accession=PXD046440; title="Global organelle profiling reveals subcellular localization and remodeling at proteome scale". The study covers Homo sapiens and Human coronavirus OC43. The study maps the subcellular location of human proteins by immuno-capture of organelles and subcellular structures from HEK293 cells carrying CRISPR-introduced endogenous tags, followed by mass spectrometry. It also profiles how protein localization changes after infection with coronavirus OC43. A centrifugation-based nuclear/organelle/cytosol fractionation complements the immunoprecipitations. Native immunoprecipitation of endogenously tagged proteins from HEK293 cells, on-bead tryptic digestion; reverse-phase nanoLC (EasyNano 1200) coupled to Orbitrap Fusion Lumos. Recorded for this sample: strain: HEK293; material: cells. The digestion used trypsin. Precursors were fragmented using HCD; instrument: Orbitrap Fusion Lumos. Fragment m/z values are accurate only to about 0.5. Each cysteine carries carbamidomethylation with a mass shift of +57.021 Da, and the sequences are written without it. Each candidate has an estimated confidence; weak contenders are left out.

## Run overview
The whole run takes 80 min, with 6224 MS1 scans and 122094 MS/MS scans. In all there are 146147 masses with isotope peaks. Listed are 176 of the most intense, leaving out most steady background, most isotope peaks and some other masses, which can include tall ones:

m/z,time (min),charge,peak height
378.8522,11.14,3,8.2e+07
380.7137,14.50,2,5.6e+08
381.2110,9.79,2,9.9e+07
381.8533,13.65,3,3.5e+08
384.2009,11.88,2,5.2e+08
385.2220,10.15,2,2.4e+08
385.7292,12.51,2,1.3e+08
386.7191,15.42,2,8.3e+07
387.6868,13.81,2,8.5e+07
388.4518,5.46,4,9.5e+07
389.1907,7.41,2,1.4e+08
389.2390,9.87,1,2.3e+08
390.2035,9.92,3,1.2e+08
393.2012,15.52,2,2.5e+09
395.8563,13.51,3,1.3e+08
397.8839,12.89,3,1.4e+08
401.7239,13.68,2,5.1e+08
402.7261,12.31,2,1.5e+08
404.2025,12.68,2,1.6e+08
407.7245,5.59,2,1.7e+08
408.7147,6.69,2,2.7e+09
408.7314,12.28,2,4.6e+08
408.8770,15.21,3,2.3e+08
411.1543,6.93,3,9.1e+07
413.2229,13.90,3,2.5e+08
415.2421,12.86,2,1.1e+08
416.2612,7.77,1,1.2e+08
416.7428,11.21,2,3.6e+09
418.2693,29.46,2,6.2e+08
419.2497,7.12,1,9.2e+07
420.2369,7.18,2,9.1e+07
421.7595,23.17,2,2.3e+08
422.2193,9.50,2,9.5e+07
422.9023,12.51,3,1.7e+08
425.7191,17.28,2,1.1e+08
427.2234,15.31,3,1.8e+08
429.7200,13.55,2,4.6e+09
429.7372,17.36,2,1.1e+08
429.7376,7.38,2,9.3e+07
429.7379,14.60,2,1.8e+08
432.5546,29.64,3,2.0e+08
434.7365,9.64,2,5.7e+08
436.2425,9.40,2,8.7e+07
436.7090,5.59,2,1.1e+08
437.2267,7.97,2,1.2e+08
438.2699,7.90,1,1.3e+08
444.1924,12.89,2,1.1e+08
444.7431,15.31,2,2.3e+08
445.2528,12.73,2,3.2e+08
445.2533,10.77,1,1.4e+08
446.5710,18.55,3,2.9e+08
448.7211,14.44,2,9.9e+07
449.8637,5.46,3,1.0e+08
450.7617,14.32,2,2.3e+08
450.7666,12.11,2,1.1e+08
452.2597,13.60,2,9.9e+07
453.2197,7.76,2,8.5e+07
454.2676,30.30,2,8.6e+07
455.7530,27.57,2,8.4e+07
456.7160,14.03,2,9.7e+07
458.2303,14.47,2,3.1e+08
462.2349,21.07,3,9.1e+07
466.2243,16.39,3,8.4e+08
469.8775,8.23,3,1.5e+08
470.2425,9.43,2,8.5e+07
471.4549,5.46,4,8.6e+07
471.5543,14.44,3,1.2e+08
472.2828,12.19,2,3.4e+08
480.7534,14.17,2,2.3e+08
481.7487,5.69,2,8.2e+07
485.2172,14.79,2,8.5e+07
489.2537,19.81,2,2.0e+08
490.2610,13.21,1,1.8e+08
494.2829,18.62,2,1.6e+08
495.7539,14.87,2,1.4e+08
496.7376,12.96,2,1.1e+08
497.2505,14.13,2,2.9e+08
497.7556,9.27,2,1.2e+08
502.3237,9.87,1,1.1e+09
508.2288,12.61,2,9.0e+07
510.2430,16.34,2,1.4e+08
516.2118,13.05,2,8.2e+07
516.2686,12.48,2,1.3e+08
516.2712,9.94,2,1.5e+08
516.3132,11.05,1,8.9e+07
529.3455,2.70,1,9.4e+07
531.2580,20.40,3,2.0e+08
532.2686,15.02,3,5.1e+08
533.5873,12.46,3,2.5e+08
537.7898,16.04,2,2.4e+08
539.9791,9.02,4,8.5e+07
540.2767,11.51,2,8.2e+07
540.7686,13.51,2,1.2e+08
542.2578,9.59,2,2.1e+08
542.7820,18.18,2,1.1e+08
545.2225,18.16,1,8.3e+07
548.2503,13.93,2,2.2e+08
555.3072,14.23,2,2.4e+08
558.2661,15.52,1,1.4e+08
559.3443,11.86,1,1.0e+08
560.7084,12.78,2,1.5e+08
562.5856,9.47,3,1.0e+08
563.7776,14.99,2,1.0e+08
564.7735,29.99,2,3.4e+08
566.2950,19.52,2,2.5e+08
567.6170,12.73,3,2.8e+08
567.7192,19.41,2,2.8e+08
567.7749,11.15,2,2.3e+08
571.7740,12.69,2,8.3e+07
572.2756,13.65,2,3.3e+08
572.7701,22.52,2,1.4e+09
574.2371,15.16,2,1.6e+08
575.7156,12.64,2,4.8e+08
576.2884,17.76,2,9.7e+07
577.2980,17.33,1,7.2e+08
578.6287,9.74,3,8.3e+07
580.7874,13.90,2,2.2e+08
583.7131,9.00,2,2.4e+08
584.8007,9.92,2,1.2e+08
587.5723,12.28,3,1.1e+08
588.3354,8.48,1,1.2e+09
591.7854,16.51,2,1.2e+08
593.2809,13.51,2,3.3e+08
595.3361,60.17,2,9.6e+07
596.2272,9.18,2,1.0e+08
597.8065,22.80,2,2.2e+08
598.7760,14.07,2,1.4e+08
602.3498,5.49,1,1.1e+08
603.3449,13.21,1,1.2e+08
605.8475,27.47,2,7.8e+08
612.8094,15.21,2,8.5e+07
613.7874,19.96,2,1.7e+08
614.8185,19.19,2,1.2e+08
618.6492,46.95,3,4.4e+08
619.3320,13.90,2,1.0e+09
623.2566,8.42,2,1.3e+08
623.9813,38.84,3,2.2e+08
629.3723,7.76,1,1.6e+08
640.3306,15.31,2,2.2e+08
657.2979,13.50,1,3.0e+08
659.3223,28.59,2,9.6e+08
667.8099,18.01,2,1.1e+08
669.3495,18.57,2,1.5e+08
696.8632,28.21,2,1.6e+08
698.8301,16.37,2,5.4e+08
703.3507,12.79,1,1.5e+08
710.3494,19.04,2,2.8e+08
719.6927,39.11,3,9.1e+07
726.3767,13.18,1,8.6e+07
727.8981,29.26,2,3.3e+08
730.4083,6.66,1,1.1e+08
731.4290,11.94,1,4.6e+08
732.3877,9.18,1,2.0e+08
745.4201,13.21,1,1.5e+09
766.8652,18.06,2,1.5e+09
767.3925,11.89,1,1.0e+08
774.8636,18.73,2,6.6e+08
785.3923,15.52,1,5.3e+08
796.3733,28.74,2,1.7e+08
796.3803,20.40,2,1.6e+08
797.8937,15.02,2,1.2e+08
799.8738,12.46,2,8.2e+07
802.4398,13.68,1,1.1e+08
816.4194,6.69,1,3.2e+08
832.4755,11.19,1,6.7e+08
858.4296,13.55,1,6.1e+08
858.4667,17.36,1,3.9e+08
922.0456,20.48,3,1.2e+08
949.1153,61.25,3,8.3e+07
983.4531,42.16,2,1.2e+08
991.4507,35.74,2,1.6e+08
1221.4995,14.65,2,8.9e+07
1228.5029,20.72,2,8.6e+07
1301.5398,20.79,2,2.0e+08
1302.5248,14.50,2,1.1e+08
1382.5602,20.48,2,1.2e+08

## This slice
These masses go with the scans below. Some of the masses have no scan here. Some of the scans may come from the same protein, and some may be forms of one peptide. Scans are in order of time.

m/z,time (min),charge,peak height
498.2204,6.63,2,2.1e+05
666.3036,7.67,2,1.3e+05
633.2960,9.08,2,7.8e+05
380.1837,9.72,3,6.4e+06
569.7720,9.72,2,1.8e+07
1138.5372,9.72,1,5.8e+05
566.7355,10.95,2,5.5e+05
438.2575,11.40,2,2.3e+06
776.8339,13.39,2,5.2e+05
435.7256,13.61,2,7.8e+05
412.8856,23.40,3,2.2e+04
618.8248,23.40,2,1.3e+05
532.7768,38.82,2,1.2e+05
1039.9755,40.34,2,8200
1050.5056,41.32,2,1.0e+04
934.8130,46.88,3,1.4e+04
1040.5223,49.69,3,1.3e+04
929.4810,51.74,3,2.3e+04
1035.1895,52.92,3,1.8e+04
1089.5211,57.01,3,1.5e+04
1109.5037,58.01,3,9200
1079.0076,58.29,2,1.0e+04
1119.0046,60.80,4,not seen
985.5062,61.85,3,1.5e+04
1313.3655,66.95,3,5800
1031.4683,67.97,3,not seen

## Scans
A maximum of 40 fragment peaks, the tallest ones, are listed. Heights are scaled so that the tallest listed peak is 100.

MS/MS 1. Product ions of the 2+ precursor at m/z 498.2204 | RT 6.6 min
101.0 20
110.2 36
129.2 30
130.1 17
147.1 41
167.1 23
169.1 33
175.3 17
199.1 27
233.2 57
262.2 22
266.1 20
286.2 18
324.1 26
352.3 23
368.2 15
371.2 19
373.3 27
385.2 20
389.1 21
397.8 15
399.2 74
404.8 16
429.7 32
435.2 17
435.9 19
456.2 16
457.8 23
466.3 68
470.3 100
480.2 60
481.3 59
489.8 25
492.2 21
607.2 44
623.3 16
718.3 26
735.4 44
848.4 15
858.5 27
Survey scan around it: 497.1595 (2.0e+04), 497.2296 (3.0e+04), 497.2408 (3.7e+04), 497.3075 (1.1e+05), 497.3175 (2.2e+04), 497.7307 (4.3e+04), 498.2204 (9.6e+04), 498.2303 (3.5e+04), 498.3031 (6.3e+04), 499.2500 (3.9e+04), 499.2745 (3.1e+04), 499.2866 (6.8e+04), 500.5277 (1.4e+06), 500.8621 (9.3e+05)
Best candidate: M[Oxidation]LQDTEDK
Conf.: 0.99
Close rivals: nothing close
Source protein: Actin-binding protein WASF1 (WASF1, Q92558) (or a close relative)
Annotation:
101.0 20 ?
110.2 36 ?
129.2 30 ?
130.1 17 ?
147.1 41 y1
167.1 23 ?
169.1 33 ?
175.3 17 ?
199.1 27 ?
233.2 57 a2
262.2 22 y2
266.1 20 ?
286.2 18 ?
324.1 26 ?
352.3 23 ?
368.2 15 y6^2+
371.2 19 b3-H2O
373.3 27 ?
385.2 20 ?
389.1 21 b3
397.8 15 ?
399.2 74 ?
404.8 16 ?
429.7 32 ?
435.2 17 ?
435.9 19 ?
456.2 16 ?
457.8 23 ?
466.3 68 ?
470.3 100 ?
480.2 60 ?
481.3 59 ?
489.8 25 ?
492.2 21 y4
607.2 44 y5
623.3 16 ?
718.3 26 y6-NH3
735.4 44 y6
848.4 15 y7
858.5 27 ?

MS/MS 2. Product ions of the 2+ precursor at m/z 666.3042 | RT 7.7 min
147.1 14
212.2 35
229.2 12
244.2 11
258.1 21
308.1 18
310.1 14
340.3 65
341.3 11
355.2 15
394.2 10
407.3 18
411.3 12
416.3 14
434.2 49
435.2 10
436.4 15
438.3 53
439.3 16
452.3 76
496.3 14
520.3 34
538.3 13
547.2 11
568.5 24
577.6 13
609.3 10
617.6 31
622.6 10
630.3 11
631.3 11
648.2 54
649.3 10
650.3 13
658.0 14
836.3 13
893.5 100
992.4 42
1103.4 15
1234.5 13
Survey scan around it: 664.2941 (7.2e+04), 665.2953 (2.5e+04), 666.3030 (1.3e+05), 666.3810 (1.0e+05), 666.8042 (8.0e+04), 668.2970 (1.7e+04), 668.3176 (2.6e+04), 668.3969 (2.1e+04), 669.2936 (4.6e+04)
Best candidate: PNQVGGECTNQK
Conf.: 0.99
Close rivals: nothing close
Source protein: Afadin- and alpha-actinin-binding protein (SSX2IP, Q9Y2D8)
Annotation:
147.1 14 y1
212.2 35 b2
229.2 12 ?
244.2 11 ?
258.1 21 y2-NH3
308.1 18 ?
310.1 14 ?
340.3 65 b3
341.3 11 ?
355.2 15 ?
394.2 10 ?
407.3 18 ?
411.3 12 a4
416.3 14 ?
434.2 49 ?
435.2 10 ?
436.4 15 ?
438.3 53 y8-H2O^2+
439.3 16 b4
452.3 76 ?
496.3 14 b5
520.3 34 ?
538.3 13 ?
547.2 11 ?
568.5 24 ?
577.6 13 ?
609.3 10 ?
617.6 31 y11^2+
622.6 10 ?
630.3 11 ?
631.3 11 ?
648.2 54 ?
649.3 10 ?
650.3 13 y5
658.0 14 ?
836.3 13 ?
893.5 100 y8
992.4 42 y9
1103.4 15 y10-NH3
1234.5 13 y11

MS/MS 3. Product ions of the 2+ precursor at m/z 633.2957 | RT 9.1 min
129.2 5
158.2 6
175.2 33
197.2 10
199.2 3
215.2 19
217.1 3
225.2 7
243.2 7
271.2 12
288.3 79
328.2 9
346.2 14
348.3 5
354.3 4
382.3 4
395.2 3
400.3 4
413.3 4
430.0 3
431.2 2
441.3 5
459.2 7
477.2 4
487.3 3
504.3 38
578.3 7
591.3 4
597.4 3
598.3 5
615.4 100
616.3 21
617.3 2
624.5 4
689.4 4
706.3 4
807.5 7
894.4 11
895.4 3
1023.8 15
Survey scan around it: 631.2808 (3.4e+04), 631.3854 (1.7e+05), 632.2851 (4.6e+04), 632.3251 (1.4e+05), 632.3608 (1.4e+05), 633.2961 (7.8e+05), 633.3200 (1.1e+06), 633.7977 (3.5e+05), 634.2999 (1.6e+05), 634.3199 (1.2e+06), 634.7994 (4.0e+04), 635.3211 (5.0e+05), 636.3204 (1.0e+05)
Best candidate: Q[Deamidated]LESTQTESNK
Conf.: 0.99
Close rivals: nothing close
Source protein: Kinesin-1 heavy chain (KIF5B, P33176)
Annotation:
129.2 5 y1-H2O
158.2 6 ?
175.2 33 ?
197.2 10 ?
199.2 3 ?
215.2 19 a2
217.1 3 ?
225.2 7 b2-H2O
243.2 7 ?
271.2 12 ?
288.3 79 ?
328.2 9 ?
346.2 14 ?
348.3 5 y3
354.3 4 b3-H2O
382.3 4 ?
395.2 3 ?
400.3 4 ?
413.3 4 ?
430.0 3 ?
431.2 2 ?
441.3 5 b4-H2O
459.2 7 ?
477.2 4 y4
487.3 3 ?
504.3 38 ?
578.3 7 y5
591.3 4 ?
597.4 3 ?
598.3 5 ?
615.4 100 ?
616.3 21 ?
617.3 2 ?
624.5 4 p-H2O^2+
689.4 4 y6-NH3
706.3 4 y6
807.5 7 y7
894.4 11 y8
895.4 3 y8 isotope
1023.8 15 y9

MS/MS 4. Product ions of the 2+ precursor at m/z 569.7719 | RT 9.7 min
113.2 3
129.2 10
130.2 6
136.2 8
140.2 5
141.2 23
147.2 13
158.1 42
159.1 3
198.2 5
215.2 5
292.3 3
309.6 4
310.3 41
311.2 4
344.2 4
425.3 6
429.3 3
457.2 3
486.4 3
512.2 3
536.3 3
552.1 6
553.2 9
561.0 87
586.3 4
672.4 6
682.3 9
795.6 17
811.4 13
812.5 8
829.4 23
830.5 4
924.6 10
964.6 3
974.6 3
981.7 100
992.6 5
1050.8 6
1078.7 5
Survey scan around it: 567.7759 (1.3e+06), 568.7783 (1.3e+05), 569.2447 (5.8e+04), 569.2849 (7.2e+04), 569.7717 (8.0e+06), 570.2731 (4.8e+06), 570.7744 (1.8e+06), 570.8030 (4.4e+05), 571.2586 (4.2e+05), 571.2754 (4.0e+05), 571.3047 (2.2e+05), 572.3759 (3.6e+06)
Best candidate: VDEQNKDYK
Conf.: 0.99
Close rivals: nothing close
Source protein: Unconventional myosin-Va (MYO5A, Q9Y4I1)
Annotation:
113.2 3 ?
129.2 10 y1-H2O
130.2 6 ?
136.2 8 Imm-Y
140.2 5 ?
141.2 23 ?
147.2 13 y1
158.1 42 ?
159.1 3 ?
198.2 5 b2-NH3
215.2 5 b2
292.3 3 y2-H2O
309.6 4 ?
310.3 41 y2
311.2 4 ?
344.2 4 b3
425.3 6 y3
429.3 3 ?
457.2 3 ?
486.4 3 ?
512.2 3 ?
536.3 3 y4-NH3
552.1 6 ?
553.2 9 y4
561.0 87 p-H2O^2+
586.3 4 b5
672.4 6 ?
682.3 9 ?
795.6 17 y6
811.4 13 b7-H2O
812.5 8 b7-H2O isotope
829.4 23 b7
830.5 4 b7 isotope
924.6 10 y7
964.6 3 a8
974.6 3 b8-H2O
981.7 100 ?
992.6 5 b8
1050.8 6 ?
1078.7 5 ?

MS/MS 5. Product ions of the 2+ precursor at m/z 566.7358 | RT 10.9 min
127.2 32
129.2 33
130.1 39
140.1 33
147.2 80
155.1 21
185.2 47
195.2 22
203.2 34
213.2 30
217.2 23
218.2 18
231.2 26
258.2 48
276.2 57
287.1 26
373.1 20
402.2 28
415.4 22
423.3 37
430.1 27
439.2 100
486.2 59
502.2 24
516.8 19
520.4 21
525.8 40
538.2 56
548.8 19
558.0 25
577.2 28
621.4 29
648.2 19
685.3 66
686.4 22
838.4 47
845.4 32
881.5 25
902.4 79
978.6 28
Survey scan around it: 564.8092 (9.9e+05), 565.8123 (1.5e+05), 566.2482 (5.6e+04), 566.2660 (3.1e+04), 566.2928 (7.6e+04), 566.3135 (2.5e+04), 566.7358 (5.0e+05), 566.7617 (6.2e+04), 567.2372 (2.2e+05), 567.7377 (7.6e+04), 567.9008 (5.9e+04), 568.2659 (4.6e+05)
Best candidate: ETGCM[Oxidation]VYEK
Conf.: 0.99
Close rivals: nothing close
Source protein: Sodium-coupled neutral amino acid symporter 1 (SLC38A1, Q9H2H9)
Annotation:
127.2 32 ?
129.2 33 y1-H2O
130.1 39 ?
140.1 33 ?
147.2 80 y1
155.1 21 ?
185.2 47 ?
195.2 22 ?
203.2 34 a2
213.2 30 b2-H2O
217.2 23 ?
218.2 18 ?
231.2 26 b2
258.2 48 ?
276.2 57 y2
287.1 26 ?
373.1 20 ?
402.2 28 ?
415.4 22 ?
423.3 37 y6^2+
430.1 27 b4-H2O
439.2 100 y3
486.2 59 ?
502.2 24 y8^2+
516.8 19 ?
520.4 21 ?
525.8 40 ?
538.2 56 y4
548.8 19 ?
558.0 25 p-H2O^2+
577.2 28 b5-H2O
621.4 29 ?
648.2 19 ?
685.3 66 y5
686.4 22 y5 isotope
838.4 47 ?
845.4 32 y6
881.5 25 ?
902.4 79 y7
978.6 28 ?

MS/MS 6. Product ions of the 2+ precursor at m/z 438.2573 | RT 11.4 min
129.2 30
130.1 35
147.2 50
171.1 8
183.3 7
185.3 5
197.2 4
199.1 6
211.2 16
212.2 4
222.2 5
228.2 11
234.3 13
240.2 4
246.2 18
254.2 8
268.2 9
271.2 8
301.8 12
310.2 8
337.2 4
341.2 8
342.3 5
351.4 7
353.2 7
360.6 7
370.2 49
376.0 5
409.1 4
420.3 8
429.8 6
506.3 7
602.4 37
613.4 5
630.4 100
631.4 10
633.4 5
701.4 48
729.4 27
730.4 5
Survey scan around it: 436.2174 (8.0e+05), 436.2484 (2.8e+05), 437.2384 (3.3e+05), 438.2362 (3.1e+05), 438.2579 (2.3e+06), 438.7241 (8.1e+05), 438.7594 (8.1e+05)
Best candidate: NRVPYVK
Conf.: 0.98
Close rivals: nothing close
Source protein: Kinesin-1 heavy chain (KIF5B, P33176) (or a close relative)
Annotation:
129.2 30 y1-H2O
130.1 35 y1-NH3
147.2 50 y1
171.1 8 ?
183.3 7 ?
185.3 5 ?
197.2 4 ?
199.1 6 ?
211.2 16 ?
212.2 4 ?
222.2 5 ?
228.2 11 y2-H2O
234.3 13 b4^2+
240.2 4 ?
246.2 18 y2
254.2 8 b2-NH3
268.2 9 ?
271.2 8 b2
301.8 12 ?
310.2 8 ?
337.2 4 ?
341.2 8 ?
342.3 5 ?
351.4 7 ?
353.2 7 b3-NH3
360.6 7 ?
370.2 49 b3
376.0 5 ?
409.1 4 ?
420.3 8 ?
429.8 6 ?
506.3 7 y4
602.4 37 ?
613.4 5 b5-NH3
630.4 100 b5
631.4 10 b5 isotope
633.4 5 ?
701.4 48 ?
729.4 27 b6
730.4 5 b6 isotope

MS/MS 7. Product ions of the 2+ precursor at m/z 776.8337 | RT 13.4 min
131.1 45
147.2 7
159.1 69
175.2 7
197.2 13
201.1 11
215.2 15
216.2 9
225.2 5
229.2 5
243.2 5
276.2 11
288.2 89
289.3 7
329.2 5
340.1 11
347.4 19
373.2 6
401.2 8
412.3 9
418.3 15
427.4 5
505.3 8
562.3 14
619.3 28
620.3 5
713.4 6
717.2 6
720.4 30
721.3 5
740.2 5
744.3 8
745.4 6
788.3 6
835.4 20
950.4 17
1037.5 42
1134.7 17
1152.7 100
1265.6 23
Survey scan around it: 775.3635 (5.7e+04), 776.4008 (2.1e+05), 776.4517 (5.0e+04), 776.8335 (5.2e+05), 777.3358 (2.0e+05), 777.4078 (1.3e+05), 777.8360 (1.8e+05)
Best candidate: SAEIDSDDTGGSAAQ[Deamidated]K
Conf.: 0.99
Close rivals: nothing close
Source protein: Kinesin-1 heavy chain (KIF5B, P33176)
Annotation:
131.1 45 a2
147.2 7 y1
159.1 69 b2
175.2 7 ?
197.2 13 ?
201.1 11 ?
215.2 15 ?
216.2 9 ?
225.2 5 ?
229.2 5 ?
243.2 5 ?
276.2 11 y2
288.2 89 b3
289.3 7 ?
329.2 5 y3-H2O
340.1 11 ?
347.4 19 y3
373.2 6 a4
401.2 8 ?
412.3 9 ?
418.3 15 y4
427.4 5 ?
505.3 8 y5
562.3 14 y6
619.3 28 y7
620.3 5 y7 isotope
713.4 6 ?
717.2 6 ?
720.4 30 y8
721.3 5 y8 isotope
740.2 5 ?
744.3 8 ?
745.4 6 ?
788.3 6 ?
835.4 20 y9
950.4 17 y10
1037.5 42 y11
1134.7 17 ?
1152.7 100 y12
1265.6 23 y13

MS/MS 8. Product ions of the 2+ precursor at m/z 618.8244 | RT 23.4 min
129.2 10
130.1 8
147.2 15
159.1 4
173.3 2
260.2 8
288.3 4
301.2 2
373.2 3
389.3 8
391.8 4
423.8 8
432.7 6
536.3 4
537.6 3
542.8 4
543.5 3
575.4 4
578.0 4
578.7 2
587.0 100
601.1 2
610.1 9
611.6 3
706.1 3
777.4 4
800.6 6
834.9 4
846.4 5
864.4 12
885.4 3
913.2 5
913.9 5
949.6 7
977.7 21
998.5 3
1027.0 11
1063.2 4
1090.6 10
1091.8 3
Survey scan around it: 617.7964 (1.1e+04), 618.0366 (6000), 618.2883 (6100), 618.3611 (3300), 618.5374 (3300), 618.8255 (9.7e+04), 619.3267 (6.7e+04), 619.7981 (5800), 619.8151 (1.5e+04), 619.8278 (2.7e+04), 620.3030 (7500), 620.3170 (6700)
Best candidate: RAAEM[Oxidation]MASLLK
Conf.: 0.98
Close rivals: nothing close
Source protein: Kinesin-1 heavy chain (KIF5B, P33176)
Annotation:
129.2 10 a1 or y1-H2O
130.1 8 ?
147.2 15 y1
159.1 4 ?
173.3 2 ?
260.2 8 y2
288.3 4 ?
301.2 2 ?
373.2 3 y3
389.3 8 ?
391.8 4 ?
423.8 8 ?
432.7 6 ?
536.3 4 ?
537.6 3 ?
542.8 4 ?
543.5 3 ?
575.4 4 b5
578.0 4 ?
578.7 2 ?
587.0 100 ?
601.1 2 ?
610.1 9 p-H2O^2+
611.6 3 ?
706.1 3 ?
777.4 4 b7
800.6 6 ?
834.9 4 ?
846.4 5 b8-H2O
864.4 12 b8
885.4 3 ?
913.2 5 ?
913.9 5 ?
949.6 7 a9
977.7 21 b9
998.5 3 ?
1027.0 11 ?
1063.2 4 ?
1090.6 10 b10
1091.8 3 b10 isotope

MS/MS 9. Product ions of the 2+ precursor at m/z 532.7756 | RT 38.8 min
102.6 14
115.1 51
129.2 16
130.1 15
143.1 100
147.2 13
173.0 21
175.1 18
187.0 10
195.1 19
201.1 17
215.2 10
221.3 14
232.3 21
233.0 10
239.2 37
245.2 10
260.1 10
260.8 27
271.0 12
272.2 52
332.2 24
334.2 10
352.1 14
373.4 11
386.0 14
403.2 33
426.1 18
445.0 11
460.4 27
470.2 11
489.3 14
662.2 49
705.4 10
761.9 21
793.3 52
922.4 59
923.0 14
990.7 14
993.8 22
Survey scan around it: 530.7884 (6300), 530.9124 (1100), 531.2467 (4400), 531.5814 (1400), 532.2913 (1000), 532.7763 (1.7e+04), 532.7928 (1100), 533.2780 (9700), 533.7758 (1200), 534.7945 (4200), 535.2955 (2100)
Relative to scan 8, this peptide measures about 172.10 Da lighter. The peaks in common include scan 8's y1, y2 and y3. Shifted by that mass: scan 8's b5 to 403.2 (b4 here).
Best candidate: AAEMMASLLK
Conf.: 0.99
Close rivals: nothing close
Source protein: Kinesin-1 heavy chain (KIF5B, P33176)
Annotation:
102.6 14 ?
115.1 51 a2
129.2 16 y1-H2O
130.1 15 ?
143.1 100 b2
147.2 13 y1
173.0 21 ?
175.1 18 ?
187.0 10 ?
195.1 19 ?
201.1 17 ?
215.2 10 ?
221.3 14 ?
232.3 21 ?
233.0 10 ?
239.2 37 ?
245.2 10 ?
260.1 10 y2
260.8 27 ?
271.0 12 ?
272.2 52 b3
332.2 24 ?
334.2 10 ?
352.1 14 ?
373.4 11 y3
386.0 14 ?
403.2 33 b4
426.1 18 ?
445.0 11 ?
460.4 27 y4
470.2 11 ?
489.3 14 ?
662.2 49 y6
705.4 10 ?
761.9 21 ?
793.3 52 y7
922.4 59 y8
923.0 14 ?
990.7 14 ?
993.8 22 ?

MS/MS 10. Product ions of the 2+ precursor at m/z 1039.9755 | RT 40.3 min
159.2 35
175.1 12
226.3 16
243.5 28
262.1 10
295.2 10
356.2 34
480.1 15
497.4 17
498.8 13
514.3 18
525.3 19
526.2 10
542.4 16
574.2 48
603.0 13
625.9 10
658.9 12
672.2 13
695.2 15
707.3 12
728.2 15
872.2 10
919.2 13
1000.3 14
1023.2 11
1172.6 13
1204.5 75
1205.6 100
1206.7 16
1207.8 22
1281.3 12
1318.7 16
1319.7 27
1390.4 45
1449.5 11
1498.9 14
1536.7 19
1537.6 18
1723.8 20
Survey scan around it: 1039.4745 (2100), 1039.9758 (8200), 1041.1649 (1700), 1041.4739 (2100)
Best candidate: QNLWFANPGGSN[Deamidated]SMPSQSR
Conf.: 0.65
Close rivals: QNLWFAN[Deamidated]PGGSNSMPSQSR, 0.15
Source protein: Protein Smaug homolog 2 (SAMD4B, Q5PRF9)
Annotation for the leading candidate:
159.2 35 Imm-W
175.1 12 y1
226.3 16 b2-NH3
243.5 28 b2
262.1 10 y2
295.2 10 ?
356.2 34 b3
480.1 15 ?
497.4 17 ?
498.8 13 ?
514.3 18 a4
525.3 19 b4-NH3
526.2 10 ?
542.4 16 b4
574.2 48 y5
603.0 13 ?
625.9 10 ?
658.9 12 ?
672.2 13 b5-NH3
695.2 15 ?
707.3 12 ?
728.2 15 ?
872.2 10 ?
919.2 13 y17^2+
1000.3 14 ?
1023.2 11 ?
1172.6 13 b11
1204.5 75 ?
1205.6 100 y12
1206.7 16 y12 isotope
1207.8 22 ?
1281.3 12 ?
1318.7 16 ?
1319.7 27 y13
1390.4 45 y14
1449.5 11 ?
1498.9 14 ?
1536.7 19 ?
1537.6 18 ?
1723.8 20 y16

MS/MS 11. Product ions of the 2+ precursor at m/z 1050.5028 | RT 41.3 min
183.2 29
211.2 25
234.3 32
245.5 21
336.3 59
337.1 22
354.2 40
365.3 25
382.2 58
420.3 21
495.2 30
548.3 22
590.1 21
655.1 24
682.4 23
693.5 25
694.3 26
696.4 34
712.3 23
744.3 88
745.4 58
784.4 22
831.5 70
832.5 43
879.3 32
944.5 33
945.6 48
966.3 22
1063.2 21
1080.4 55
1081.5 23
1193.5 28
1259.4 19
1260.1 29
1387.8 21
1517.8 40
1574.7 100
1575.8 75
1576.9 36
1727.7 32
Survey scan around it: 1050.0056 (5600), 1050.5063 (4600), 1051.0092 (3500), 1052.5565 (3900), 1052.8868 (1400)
Best candidate: GGEEPIEESN[Deamidated]ILSPVQDGTK
Conf.: 0.65
Close rivals: GGEEPIEESNILSPVQ[Deamidated]DGTK, 0.10
Source protein: Inositol 1,4,5-trisphosphate-gated calcium channel ITPR2 (ITPR2, Q14571), if the peptide is right
Annotation for the leading candidate:
183.2 29 ?
211.2 25 ?
234.3 32 ?
245.5 21 ?
336.3 59 ?
337.1 22 ?
354.2 40 ?
365.3 25 ?
382.2 58 ?
420.3 21 y4
495.2 30 ?
548.3 22 y5
590.1 21 ?
655.1 24 ?
682.4 23 ?
693.5 25 ?
694.3 26 b7-H2O
696.4 34 ?
712.3 23 b7
744.3 88 y7
745.4 58 ?
784.4 22 ?
831.5 70 y8
832.5 43 y8 isotope
879.3 32 ?
944.5 33 y9
945.6 48 ?
966.3 22 ?
1063.2 21 ?
1080.4 55 ?
1081.5 23 ?
1193.5 28 ?
1259.4 19 y12
1260.1 29 ?
1387.8 21 ?
1517.8 40 y14
1574.7 100 ?
1575.8 75 ?
1576.9 36 ?
1727.7 32 y16

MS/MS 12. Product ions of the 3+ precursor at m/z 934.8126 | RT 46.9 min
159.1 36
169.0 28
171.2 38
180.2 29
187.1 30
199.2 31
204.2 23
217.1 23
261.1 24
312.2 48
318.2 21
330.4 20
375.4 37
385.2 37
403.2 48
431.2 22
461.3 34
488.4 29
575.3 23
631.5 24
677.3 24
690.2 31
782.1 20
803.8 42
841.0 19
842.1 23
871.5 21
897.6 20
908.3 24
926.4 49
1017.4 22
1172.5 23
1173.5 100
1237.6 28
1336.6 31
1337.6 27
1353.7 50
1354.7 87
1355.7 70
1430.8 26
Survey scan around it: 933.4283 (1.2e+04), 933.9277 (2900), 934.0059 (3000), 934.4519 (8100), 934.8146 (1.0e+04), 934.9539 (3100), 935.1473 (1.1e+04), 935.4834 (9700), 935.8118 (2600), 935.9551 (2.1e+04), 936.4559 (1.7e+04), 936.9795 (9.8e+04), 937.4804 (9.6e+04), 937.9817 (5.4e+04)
Best candidate: VVLM[Oxidation]PVNAGQPLHASNIELLDNPGCK
Conf.: 0.90
Close rivals: nothing close
Source protein: Inositol 1,4,5-trisphosphate-gated calcium channel ITPR2 (ITPR2, Q14571)
Annotation:
159.1 36 ?
169.0 28 ?
171.2 38 a2
180.2 29 ?
187.1 30 ?
199.2 31 b2
204.2 23 ?
217.1 23 ?
261.1 24 ?
312.2 48 b3
318.2 21 ?
330.4 20 ?
375.4 37 ?
385.2 37 ?
403.2 48 ?
431.2 22 ?
461.3 34 y4
488.4 29 ?
575.3 23 y5
631.5 24 ?
677.3 24 ?
690.2 31 y6
782.1 20 y22^3+
803.8 42 ?
841.0 19 y15^2+
842.1 23 ?
871.5 21 ?
897.6 20 b9
908.3 24 ?
926.4 49 ?
1017.4 22 y19^2+
1172.5 23 y22^2+
1173.5 100 ?
1237.6 28 y23-H2O^2+ or y23-NH3^2+
1336.6 31 ?
1337.6 27 ?
1353.7 50 ?
1354.7 87 ?
1355.7 70 ?
1430.8 26 y13

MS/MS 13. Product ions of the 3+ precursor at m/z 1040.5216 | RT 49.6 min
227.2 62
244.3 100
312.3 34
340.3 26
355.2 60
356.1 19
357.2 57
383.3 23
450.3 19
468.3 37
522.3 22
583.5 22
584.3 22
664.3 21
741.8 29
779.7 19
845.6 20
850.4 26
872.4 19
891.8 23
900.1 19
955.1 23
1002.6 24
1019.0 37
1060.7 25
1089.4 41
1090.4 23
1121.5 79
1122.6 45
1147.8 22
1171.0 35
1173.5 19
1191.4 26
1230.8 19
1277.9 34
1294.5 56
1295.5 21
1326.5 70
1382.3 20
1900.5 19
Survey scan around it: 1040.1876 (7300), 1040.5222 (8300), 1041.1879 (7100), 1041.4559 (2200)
Best candidate: LPEQPVDVPSEIADSSM[Oxidation]TRPQELPELPK at M+1
Conf.: 0.70
Close rivals: LPEQPVDVPSEIADSSM[Oxidation]TRPQ[Deamidated]ELPELPK, 0.15
Source protein: Protein SON (SON, P18583), if the peptide is right
Annotation for the leading candidate:
227.2 62 ?
244.3 100 y2
312.3 34 a3
340.3 26 b3
355.2 60 ?
356.1 19 ?
357.2 57 y3
383.3 23 ?
450.3 19 b4-H2O
468.3 37 b4
522.3 22 ?
583.5 22 y5
584.3 22 ?
664.3 21 b6
741.8 29 ?
779.7 19 ?
845.6 20 ?
850.4 26 a8
872.4 19 y15^2+
891.8 23 ?
900.1 19 ?
955.1 23 ?
1002.6 24 y27^3+
1019.0 37 ?
1060.7 25 ?
1089.4 41 ?
1090.4 23 ?
1121.5 79 y20^2+
1122.6 45 ?
1147.8 22 b21^2+
1171.0 35 y21^2+
1173.5 19 b11-H2O
1191.4 26 b11
1230.8 19 ?
1277.9 34 y23^2+
1294.5 56 ?
1295.5 21 ?
1326.5 70 y24^2+
1382.3 20 ?
1900.5 19 ?

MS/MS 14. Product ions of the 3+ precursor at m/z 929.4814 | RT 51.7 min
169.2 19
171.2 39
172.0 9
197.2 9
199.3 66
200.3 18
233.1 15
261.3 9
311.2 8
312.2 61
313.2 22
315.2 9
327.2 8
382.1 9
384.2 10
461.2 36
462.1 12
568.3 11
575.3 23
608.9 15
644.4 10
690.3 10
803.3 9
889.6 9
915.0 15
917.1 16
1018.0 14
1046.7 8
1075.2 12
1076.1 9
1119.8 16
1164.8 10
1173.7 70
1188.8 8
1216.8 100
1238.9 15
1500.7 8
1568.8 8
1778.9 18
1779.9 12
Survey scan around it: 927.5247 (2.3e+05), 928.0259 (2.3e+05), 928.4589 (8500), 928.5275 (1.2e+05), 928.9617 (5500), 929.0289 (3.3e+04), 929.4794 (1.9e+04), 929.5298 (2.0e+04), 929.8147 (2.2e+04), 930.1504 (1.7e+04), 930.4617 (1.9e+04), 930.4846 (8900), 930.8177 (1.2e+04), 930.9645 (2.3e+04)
Compared with scan 12, this peptide measures about 15.99 Da lighter. Shared peaks include that scan's b2, b3, y4, y5 and y6.
Best candidate: VVLMPVNAGQPLHASNIELLDNPGCK
Conf.: 0.90
Close rivals: nothing close
Source protein: Inositol 1,4,5-trisphosphate-gated calcium channel ITPR2 (ITPR2, Q14571)
Annotation:
169.2 19 ?
171.2 39 a2
172.0 9 ?
197.2 9 ?
199.3 66 b2
200.3 18 ?
233.1 15 ?
261.3 9 ?
311.2 8 b6-H2O^2+
312.2 61 b3
313.2 22 ?
315.2 9 ?
327.2 8 ?
382.1 9 ?
384.2 10 ?
461.2 36 y4
462.1 12 y4 isotope
568.3 11 ?
575.3 23 y5
608.9 15 ?
644.4 10 ?
690.3 10 y6
803.3 9 y7
889.6 9 y16^2+
915.0 15 ?
917.1 16 ?
1018.0 14 y19^2+
1046.7 8 ?
1075.2 12 ?
1076.1 9 ?
1119.8 16 ?
1164.8 10 ?
1173.7 70 ?
1188.8 8 ?
1216.8 100 ?
1238.9 15 ?
1500.7 8 ?
1568.8 8 ?
1778.9 18 ?
1779.9 12 ?

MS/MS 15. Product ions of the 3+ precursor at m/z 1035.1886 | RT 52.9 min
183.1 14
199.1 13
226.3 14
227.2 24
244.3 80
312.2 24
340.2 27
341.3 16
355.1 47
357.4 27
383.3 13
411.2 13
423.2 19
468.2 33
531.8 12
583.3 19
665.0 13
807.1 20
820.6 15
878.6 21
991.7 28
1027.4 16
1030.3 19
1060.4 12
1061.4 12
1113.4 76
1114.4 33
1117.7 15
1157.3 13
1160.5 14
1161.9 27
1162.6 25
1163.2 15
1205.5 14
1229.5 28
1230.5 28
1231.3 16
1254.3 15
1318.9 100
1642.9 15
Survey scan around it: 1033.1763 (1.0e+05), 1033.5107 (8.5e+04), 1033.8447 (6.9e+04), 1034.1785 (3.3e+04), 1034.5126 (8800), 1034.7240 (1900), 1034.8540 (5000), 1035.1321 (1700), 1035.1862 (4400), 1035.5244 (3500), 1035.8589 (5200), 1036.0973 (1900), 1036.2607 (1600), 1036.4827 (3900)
Best candidate: LPEQPVDVPSEIADSSMTRPQ[Deamidated]ELPELPK
Conf.: 0.45
Close rivals: LPEQPVDVPSEIADSSMTRPQELPELPK at M+1, 0.30
Source protein: Protein SON (SON, P18583), if the peptide is right
Annotation for the leading candidate:
183.1 14 a2
199.1 13 ?
226.3 14 y2-H2O
227.2 24 y2-NH3
244.3 80 y2
312.2 24 a3
340.2 27 b3
341.3 16 ?
355.1 47 ?
357.4 27 y3
383.3 13 ?
411.2 13 ?
423.2 19 ?
468.2 33 b4
531.8 12 b10^2+
583.3 19 y5
665.0 13 ?
807.1 20 ?
820.6 15 ?
878.6 21 b8
991.7 28 ?
1027.4 16 b19^2+
1030.3 19 ?
1060.4 12 ?
1061.4 12 ?
1113.4 76 y20^2+
1114.4 33 ?
1117.7 15 ?
1157.3 13 ?
1160.5 14 ?
1161.9 27 ?
1162.6 25 ?
1163.2 15 y21^2+
1205.5 14 ?
1229.5 28 ?
1230.5 28 ?
1231.3 16 ?
1254.3 15 ?
1318.9 100 y24^2+
1642.9 15 ?

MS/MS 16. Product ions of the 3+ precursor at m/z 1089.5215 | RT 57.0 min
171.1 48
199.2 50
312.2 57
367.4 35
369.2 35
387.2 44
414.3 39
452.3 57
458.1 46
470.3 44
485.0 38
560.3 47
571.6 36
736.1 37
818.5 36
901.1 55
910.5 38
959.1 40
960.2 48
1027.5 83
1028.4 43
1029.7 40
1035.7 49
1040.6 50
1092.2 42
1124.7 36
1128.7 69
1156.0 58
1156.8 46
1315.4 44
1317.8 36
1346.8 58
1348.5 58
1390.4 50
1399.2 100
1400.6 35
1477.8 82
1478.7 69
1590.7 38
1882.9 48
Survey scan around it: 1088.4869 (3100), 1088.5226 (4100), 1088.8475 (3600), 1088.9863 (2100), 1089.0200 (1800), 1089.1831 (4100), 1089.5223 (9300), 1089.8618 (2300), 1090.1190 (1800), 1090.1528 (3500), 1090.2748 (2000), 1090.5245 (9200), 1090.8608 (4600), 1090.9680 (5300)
Best candidate: TPIGTPAMN[Deamidated]MATPTPGHIMSMTPEQLQAWR
Conf.: 0.45
Close rivals: TPIGTPAMNMATPTPGHIMSMTPEQLQAWR at M+1, 0.30
Source protein: Splicing factor 3B subunit 1 (SF3B1, O75533), if the peptide is right
Annotation for the leading candidate:
171.1 48 a2
199.2 50 b2
312.2 57 b3
367.4 35 ?
369.2 35 b4
387.2 44 ?
414.3 39 y3-H2O
452.3 57 b5-H2O
458.1 46 ?
470.3 44 b5
485.0 38 ?
560.3 47 y4
571.6 36 ?
736.1 37 ?
818.5 36 ?
901.1 55 y24^3+
910.5 38 ?
959.1 40 ?
960.2 48 ?
1027.5 83 y8
1028.4 43 y8 isotope
1029.7 40 ?
1035.7 49 ?
1040.6 50 y18^2+
1092.2 42 ?
1124.7 36 ?
1128.7 69 y9
1156.0 58 ?
1156.8 46 ?
1315.4 44 y23^2+
1317.8 36 ?
1346.8 58 y11
1348.5 58 ?
1390.4 50 ?
1399.2 100 y25^2+
1400.6 35 ?
1477.8 82 y12
1478.7 69 y12 isotope
1590.7 38 y13
1882.9 48 ?

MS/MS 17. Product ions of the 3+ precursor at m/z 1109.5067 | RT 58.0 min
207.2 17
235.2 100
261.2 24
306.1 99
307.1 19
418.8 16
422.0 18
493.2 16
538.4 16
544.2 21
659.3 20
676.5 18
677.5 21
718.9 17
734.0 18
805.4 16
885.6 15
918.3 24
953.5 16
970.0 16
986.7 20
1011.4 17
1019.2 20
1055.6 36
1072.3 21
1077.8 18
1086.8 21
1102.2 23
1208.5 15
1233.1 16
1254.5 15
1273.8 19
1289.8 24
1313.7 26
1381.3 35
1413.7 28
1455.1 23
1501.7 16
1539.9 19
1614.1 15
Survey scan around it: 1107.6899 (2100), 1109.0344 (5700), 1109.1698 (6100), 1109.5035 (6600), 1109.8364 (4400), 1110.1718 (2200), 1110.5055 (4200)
Best candidate: YAALFSQM[Oxidation]SYEEMMTLTEQHLESQNVTK at M+1
Conf.: 0.65
Close rivals: YAALFSQMSYEEMM[Oxidation]TLTEQ[Deamidated]HLESQNVTK, 0.05; YAALFSQMSYEEM[Oxidation]MTLTEQ[Deamidated]HLESQNVTK, 0.05; YAALFSQ[Deamidated]M[Oxidation]SYEEMMTLTEQHLESQNVTK, 0.05
Source protein: Protein Smaug homolog 2 (SAMD4B, Q5PRF9)
Annotation for the leading candidate:
207.2 17 a2
235.2 100 b2
261.2 24 ?
306.1 99 b3
307.1 19 ?
418.8 16 ?
422.0 18 ?
493.2 16 ?
538.4 16 a5
544.2 21 ?
659.3 20 y6-NH3
676.5 18 y6
677.5 21 ?
718.9 17 b12^2+
734.0 18 ?
805.4 16 y7
885.6 15 ?
918.3 24 y8
953.5 16 ?
970.0 16 y24^3+
986.7 20 ?
1011.4 17 ?
1019.2 20 ?
1055.6 36 y9
1072.3 21 b18^2+
1077.8 18 ?
1086.8 21 ?
1102.2 23 ?
1208.5 15 ?
1233.1 16 ?
1254.5 15 ?
1273.8 19 ?
1289.8 24 ?
1313.7 26 ?
1381.3 35 ?
1413.7 28 y12
1455.1 23 ?
1501.7 16 y25-H2O^2+
1539.9 19 b26^2+
1614.1 15 ?

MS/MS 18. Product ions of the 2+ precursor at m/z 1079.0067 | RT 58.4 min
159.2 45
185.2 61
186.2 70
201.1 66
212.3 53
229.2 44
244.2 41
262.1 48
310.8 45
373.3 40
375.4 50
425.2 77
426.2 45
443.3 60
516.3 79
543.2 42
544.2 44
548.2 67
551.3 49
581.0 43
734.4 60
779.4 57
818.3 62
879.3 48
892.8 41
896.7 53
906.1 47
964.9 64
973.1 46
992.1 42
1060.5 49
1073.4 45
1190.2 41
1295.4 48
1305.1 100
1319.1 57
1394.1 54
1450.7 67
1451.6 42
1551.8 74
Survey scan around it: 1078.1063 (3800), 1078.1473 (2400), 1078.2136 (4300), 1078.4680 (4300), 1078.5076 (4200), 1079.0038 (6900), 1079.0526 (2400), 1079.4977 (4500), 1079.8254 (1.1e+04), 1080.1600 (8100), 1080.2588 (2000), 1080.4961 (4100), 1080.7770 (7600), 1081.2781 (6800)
Best candidate: DPTEYTGPESYVAQMIVEK
Conf.: 0.90
Close rivals: nothing close
Source protein: Inositol 1,4,5-trisphosphate-gated calcium channel ITPR2 (ITPR2, Q14571)
Annotation:
159.2 45 ?
185.2 61 a2
186.2 70 ?
201.1 66 ?
212.3 53 ?
229.2 44 ?
244.2 41 ?
262.1 48 ?
310.8 45 ?
373.3 40 ?
375.4 50 y3
425.2 77 b4-H2O
426.2 45 ?
443.3 60 b4
516.3 79 ?
543.2 42 ?
544.2 44 ?
548.2 67 ?
551.3 49 ?
581.0 43 ?
734.4 60 ?
779.4 57 ?
818.3 62 y7
879.3 48 ?
892.8 41 ?
896.7 53 ?
906.1 47 ?
964.9 64 ?
973.1 46 y17^2+
992.1 42 ?
1060.5 49 ?
1073.4 45 ?
1190.2 41 ?
1295.4 48 ?
1305.1 100 ?
1319.1 57 ?
1394.1 54 ?
1450.7 67 y13
1451.6 42 y13 isotope
1551.8 74 y14

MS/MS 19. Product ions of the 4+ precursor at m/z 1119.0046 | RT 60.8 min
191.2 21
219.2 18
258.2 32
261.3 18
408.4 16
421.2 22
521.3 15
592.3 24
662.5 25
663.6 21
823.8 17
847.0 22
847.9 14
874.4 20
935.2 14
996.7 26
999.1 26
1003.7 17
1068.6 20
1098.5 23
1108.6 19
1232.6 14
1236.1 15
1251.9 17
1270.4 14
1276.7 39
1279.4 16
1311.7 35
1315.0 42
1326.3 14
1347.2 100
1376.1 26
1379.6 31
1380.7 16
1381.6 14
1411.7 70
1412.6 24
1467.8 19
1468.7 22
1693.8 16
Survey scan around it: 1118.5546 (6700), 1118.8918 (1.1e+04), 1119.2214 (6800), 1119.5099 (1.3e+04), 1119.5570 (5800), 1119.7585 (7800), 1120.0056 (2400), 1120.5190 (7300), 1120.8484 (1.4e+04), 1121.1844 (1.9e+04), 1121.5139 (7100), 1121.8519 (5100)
Best candidate: unknown

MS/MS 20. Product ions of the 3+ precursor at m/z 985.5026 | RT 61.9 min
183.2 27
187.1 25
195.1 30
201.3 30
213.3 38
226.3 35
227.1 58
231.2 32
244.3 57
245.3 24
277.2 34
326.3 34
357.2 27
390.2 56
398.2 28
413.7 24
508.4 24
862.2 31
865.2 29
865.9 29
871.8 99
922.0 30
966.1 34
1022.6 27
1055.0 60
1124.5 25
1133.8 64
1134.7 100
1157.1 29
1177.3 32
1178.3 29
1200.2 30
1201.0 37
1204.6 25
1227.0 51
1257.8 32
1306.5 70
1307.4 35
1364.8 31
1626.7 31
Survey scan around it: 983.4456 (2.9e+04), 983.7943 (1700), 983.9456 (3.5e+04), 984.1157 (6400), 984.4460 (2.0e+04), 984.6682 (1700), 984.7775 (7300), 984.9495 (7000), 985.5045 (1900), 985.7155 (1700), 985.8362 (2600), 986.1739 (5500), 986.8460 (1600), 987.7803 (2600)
Best candidate: ETLPDSGFSAN[Deamidated]IEDINEADLVRPLLPK
Conf.: 0.50
Close rivals: ETLPDSGFSANIEDIN[Deamidated]EADLVRPLLPK, 0.20
Source protein: Protein SON (SON, P18583), if the peptide is right
Annotation for the leading candidate:
183.2 27 ?
187.1 25 ?
195.1 30 ?
201.3 30 ?
213.3 38 ?
226.3 35 y2-H2O
227.1 58 ?
231.2 32 b2
244.3 57 y2
245.3 24 ?
277.2 34 ?
326.3 34 b3-H2O
357.2 27 y3
390.2 56 ?
398.2 28 ?
413.7 24 ?
508.4 24 ?
862.2 31 ?
865.2 29 y24-H2O^3+
865.9 29 ?
871.8 99 ?
922.0 30 ?
966.1 34 ?
1022.6 27 ?
1055.0 60 y19^2+
1124.5 25 ?
1133.8 64 ?
1134.7 100 ?
1157.1 29 y21^2+
1177.3 32 ?
1178.3 29 ?
1200.2 30 y22^2+
1201.0 37 ?
1204.6 25 ?
1227.0 51 ?
1257.8 32 y23^2+
1306.5 70 y24^2+
1307.4 35 ?
1364.8 31 y12
1626.7 31 ?

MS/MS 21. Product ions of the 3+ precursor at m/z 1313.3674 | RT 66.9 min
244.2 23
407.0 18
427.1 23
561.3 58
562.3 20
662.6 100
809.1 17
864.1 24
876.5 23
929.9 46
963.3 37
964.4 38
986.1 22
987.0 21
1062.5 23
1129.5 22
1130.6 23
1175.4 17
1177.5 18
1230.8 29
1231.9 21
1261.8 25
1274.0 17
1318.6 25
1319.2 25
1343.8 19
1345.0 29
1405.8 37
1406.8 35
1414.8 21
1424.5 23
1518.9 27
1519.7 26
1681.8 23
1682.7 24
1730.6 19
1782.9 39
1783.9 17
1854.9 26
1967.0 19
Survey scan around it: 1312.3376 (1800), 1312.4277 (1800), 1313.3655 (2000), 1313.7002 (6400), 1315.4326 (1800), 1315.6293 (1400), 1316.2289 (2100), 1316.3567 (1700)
Best candidate: NEPVDRPPVLLIANSQNILATYLSGAQVSTITPTSTR at M+1
Conf.: 0.35
Close rivals: NEPVDRPPVLLIAN[Deamidated]SQNILATYLSGAQVSTITPTSTR, 0.20; NEPVDRPPVLLIANSQN[Deamidated]ILATYLSGAQVSTITPTSTR, 0.15; NEPVDRPPVLLIANSQ[Deamidated]NILATYLSGAQVSTITPTSTR, 0.15
Source protein: Prolow-density lipoprotein receptor-related protein 1 (LRP1, Q07954)
Annotation for the leading candidate:
244.2 23 b2
407.0 18 ?
427.1 23 ?
561.3 58 y5
562.3 20 y5 isotope
662.6 100 y6
809.1 17 ?
864.1 24 ?
876.5 23 y8
929.9 46 b17^2+
963.3 37 y9
964.4 38 ?
986.1 22 b18^2+
987.0 21 ?
1062.5 23 y10
1129.5 22 ?
1130.6 23 ?
1175.4 17 ?
1177.5 18 ?
1230.8 29 b11
1231.9 21 b11 isotope
1261.8 25 y12
1274.0 17 ?
1318.6 25 y13
1319.2 25 ?
1343.8 19 b12
1345.0 29 ?
1405.8 37 y14
1406.8 35 y14 isotope
1414.8 21 b13
1424.5 23 ?
1518.9 27 y15
1519.7 26 y15 isotope
1681.8 23 y16
1682.7 24 y16 isotope
1730.6 19 ?
1782.9 39 y17
1783.9 17 y17 isotope
1854.9 26 ?
1967.0 19 y19

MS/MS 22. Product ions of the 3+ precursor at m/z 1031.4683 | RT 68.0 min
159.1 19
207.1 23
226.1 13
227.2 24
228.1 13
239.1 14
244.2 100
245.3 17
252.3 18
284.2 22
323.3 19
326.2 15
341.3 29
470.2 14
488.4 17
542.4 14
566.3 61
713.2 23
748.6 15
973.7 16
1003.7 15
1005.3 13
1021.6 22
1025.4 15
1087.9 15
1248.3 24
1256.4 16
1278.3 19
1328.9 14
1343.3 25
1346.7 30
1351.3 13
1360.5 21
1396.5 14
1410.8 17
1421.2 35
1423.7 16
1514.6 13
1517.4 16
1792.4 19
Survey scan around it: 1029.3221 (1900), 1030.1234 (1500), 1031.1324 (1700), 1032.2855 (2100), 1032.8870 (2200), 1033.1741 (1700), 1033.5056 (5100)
Best candidate: none found

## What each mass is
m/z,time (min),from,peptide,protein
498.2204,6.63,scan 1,M[Oxidation]LQDTEDK,WASF1 (or a close relative)
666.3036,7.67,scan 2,PNQVGGECTNQK,SSX2IP
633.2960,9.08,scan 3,Q[Deamidated]LESTQTESNK,KIF5B
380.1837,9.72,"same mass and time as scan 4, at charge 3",VDEQNKDYK,MYO5A
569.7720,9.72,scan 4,VDEQNKDYK,MYO5A
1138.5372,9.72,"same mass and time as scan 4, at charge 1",VDEQNKDYK,MYO5A
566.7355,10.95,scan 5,ETGCM[Oxidation]VYEK,SLC38A1
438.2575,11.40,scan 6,NRVPYVK,KIF5B (or a close relative)
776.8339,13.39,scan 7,SAEIDSDDTGGSAAQ[Deamidated]K,KIF5B
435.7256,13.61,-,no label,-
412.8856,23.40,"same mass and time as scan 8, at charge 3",RAAEM[Oxidation]MASLLK,KIF5B
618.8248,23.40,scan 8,RAAEM[Oxidation]MASLLK,KIF5B
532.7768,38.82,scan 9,AAEMMASLLK,KIF5B
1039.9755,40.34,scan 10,QNLWFANPGGSN[Deamidated]SMPSQSR (site uncertain),SAMD4B
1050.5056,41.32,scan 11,GGEEPIEESN[Deamidated]ILSPVQDGTK (uncertain),"ITPR2, if the peptide is right"
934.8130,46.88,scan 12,VVLM[Oxidation]PVNAGQPLHASNIELLDNPGCK,ITPR2
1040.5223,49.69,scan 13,LPEQPVDVPSEIADSSM[Oxidation]TRPQELPELPK at M+1 (uncertain),"SON, if the peptide is right"
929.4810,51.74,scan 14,VVLMPVNAGQPLHASNIELLDNPGCK,ITPR2
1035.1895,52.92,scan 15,LPEQPVDVPSEIADSSMTRPQ[Deamidated]ELPELPK (only a guess),"SON, if the peptide is right"
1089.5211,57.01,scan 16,TPIGTPAMN[Deamidated]MATPTPGHIMSMTPEQLQAWR (only a guess),"SF3B1, if the peptide is right"
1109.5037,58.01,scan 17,YAALFSQM[Oxidation]SYEEMMTLTEQHLESQNVTK at M+1 (modification uncertain),SAMD4B
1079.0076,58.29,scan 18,DPTEYTGPESYVAQMIVEK,ITPR2
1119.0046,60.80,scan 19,no label,-
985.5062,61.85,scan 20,ETLPDSGFSAN[Deamidated]IEDINEADLVRPLLPK (uncertain),"SON, if the peptide is right"
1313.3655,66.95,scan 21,NEPVDRPPVLLIANSQNILATYLSGAQVSTITPTSTR at M+1 (modification uncertain),LRP1
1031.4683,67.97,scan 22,no label,-

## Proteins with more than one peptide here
- Scans 3, 6, 7, 8 and 9: 5 peptides of Kinesin-1 heavy chain (KIF5B, P33176). These scans cover residues 160-166, 550-560, 610-620 and 814-829 of its 963 residues. 1 of the peptides could also come from a close relative.
- Scans 10 and 17: 2 peptides of Protein Smaug homolog 2 (SAMD4B, Q5PRF9). These scans cover residues 316-343 and 616-634 of its 694 residues.
- Scans 12, 14 and 18: 2 peptides of Inositol 1,4,5-trisphosphate-gated calcium channel ITPR2 (ITPR2, Q14571). These scans cover residues 182-207 and 2603-2621 of its 2701 residues. Scan 11 may belong here too.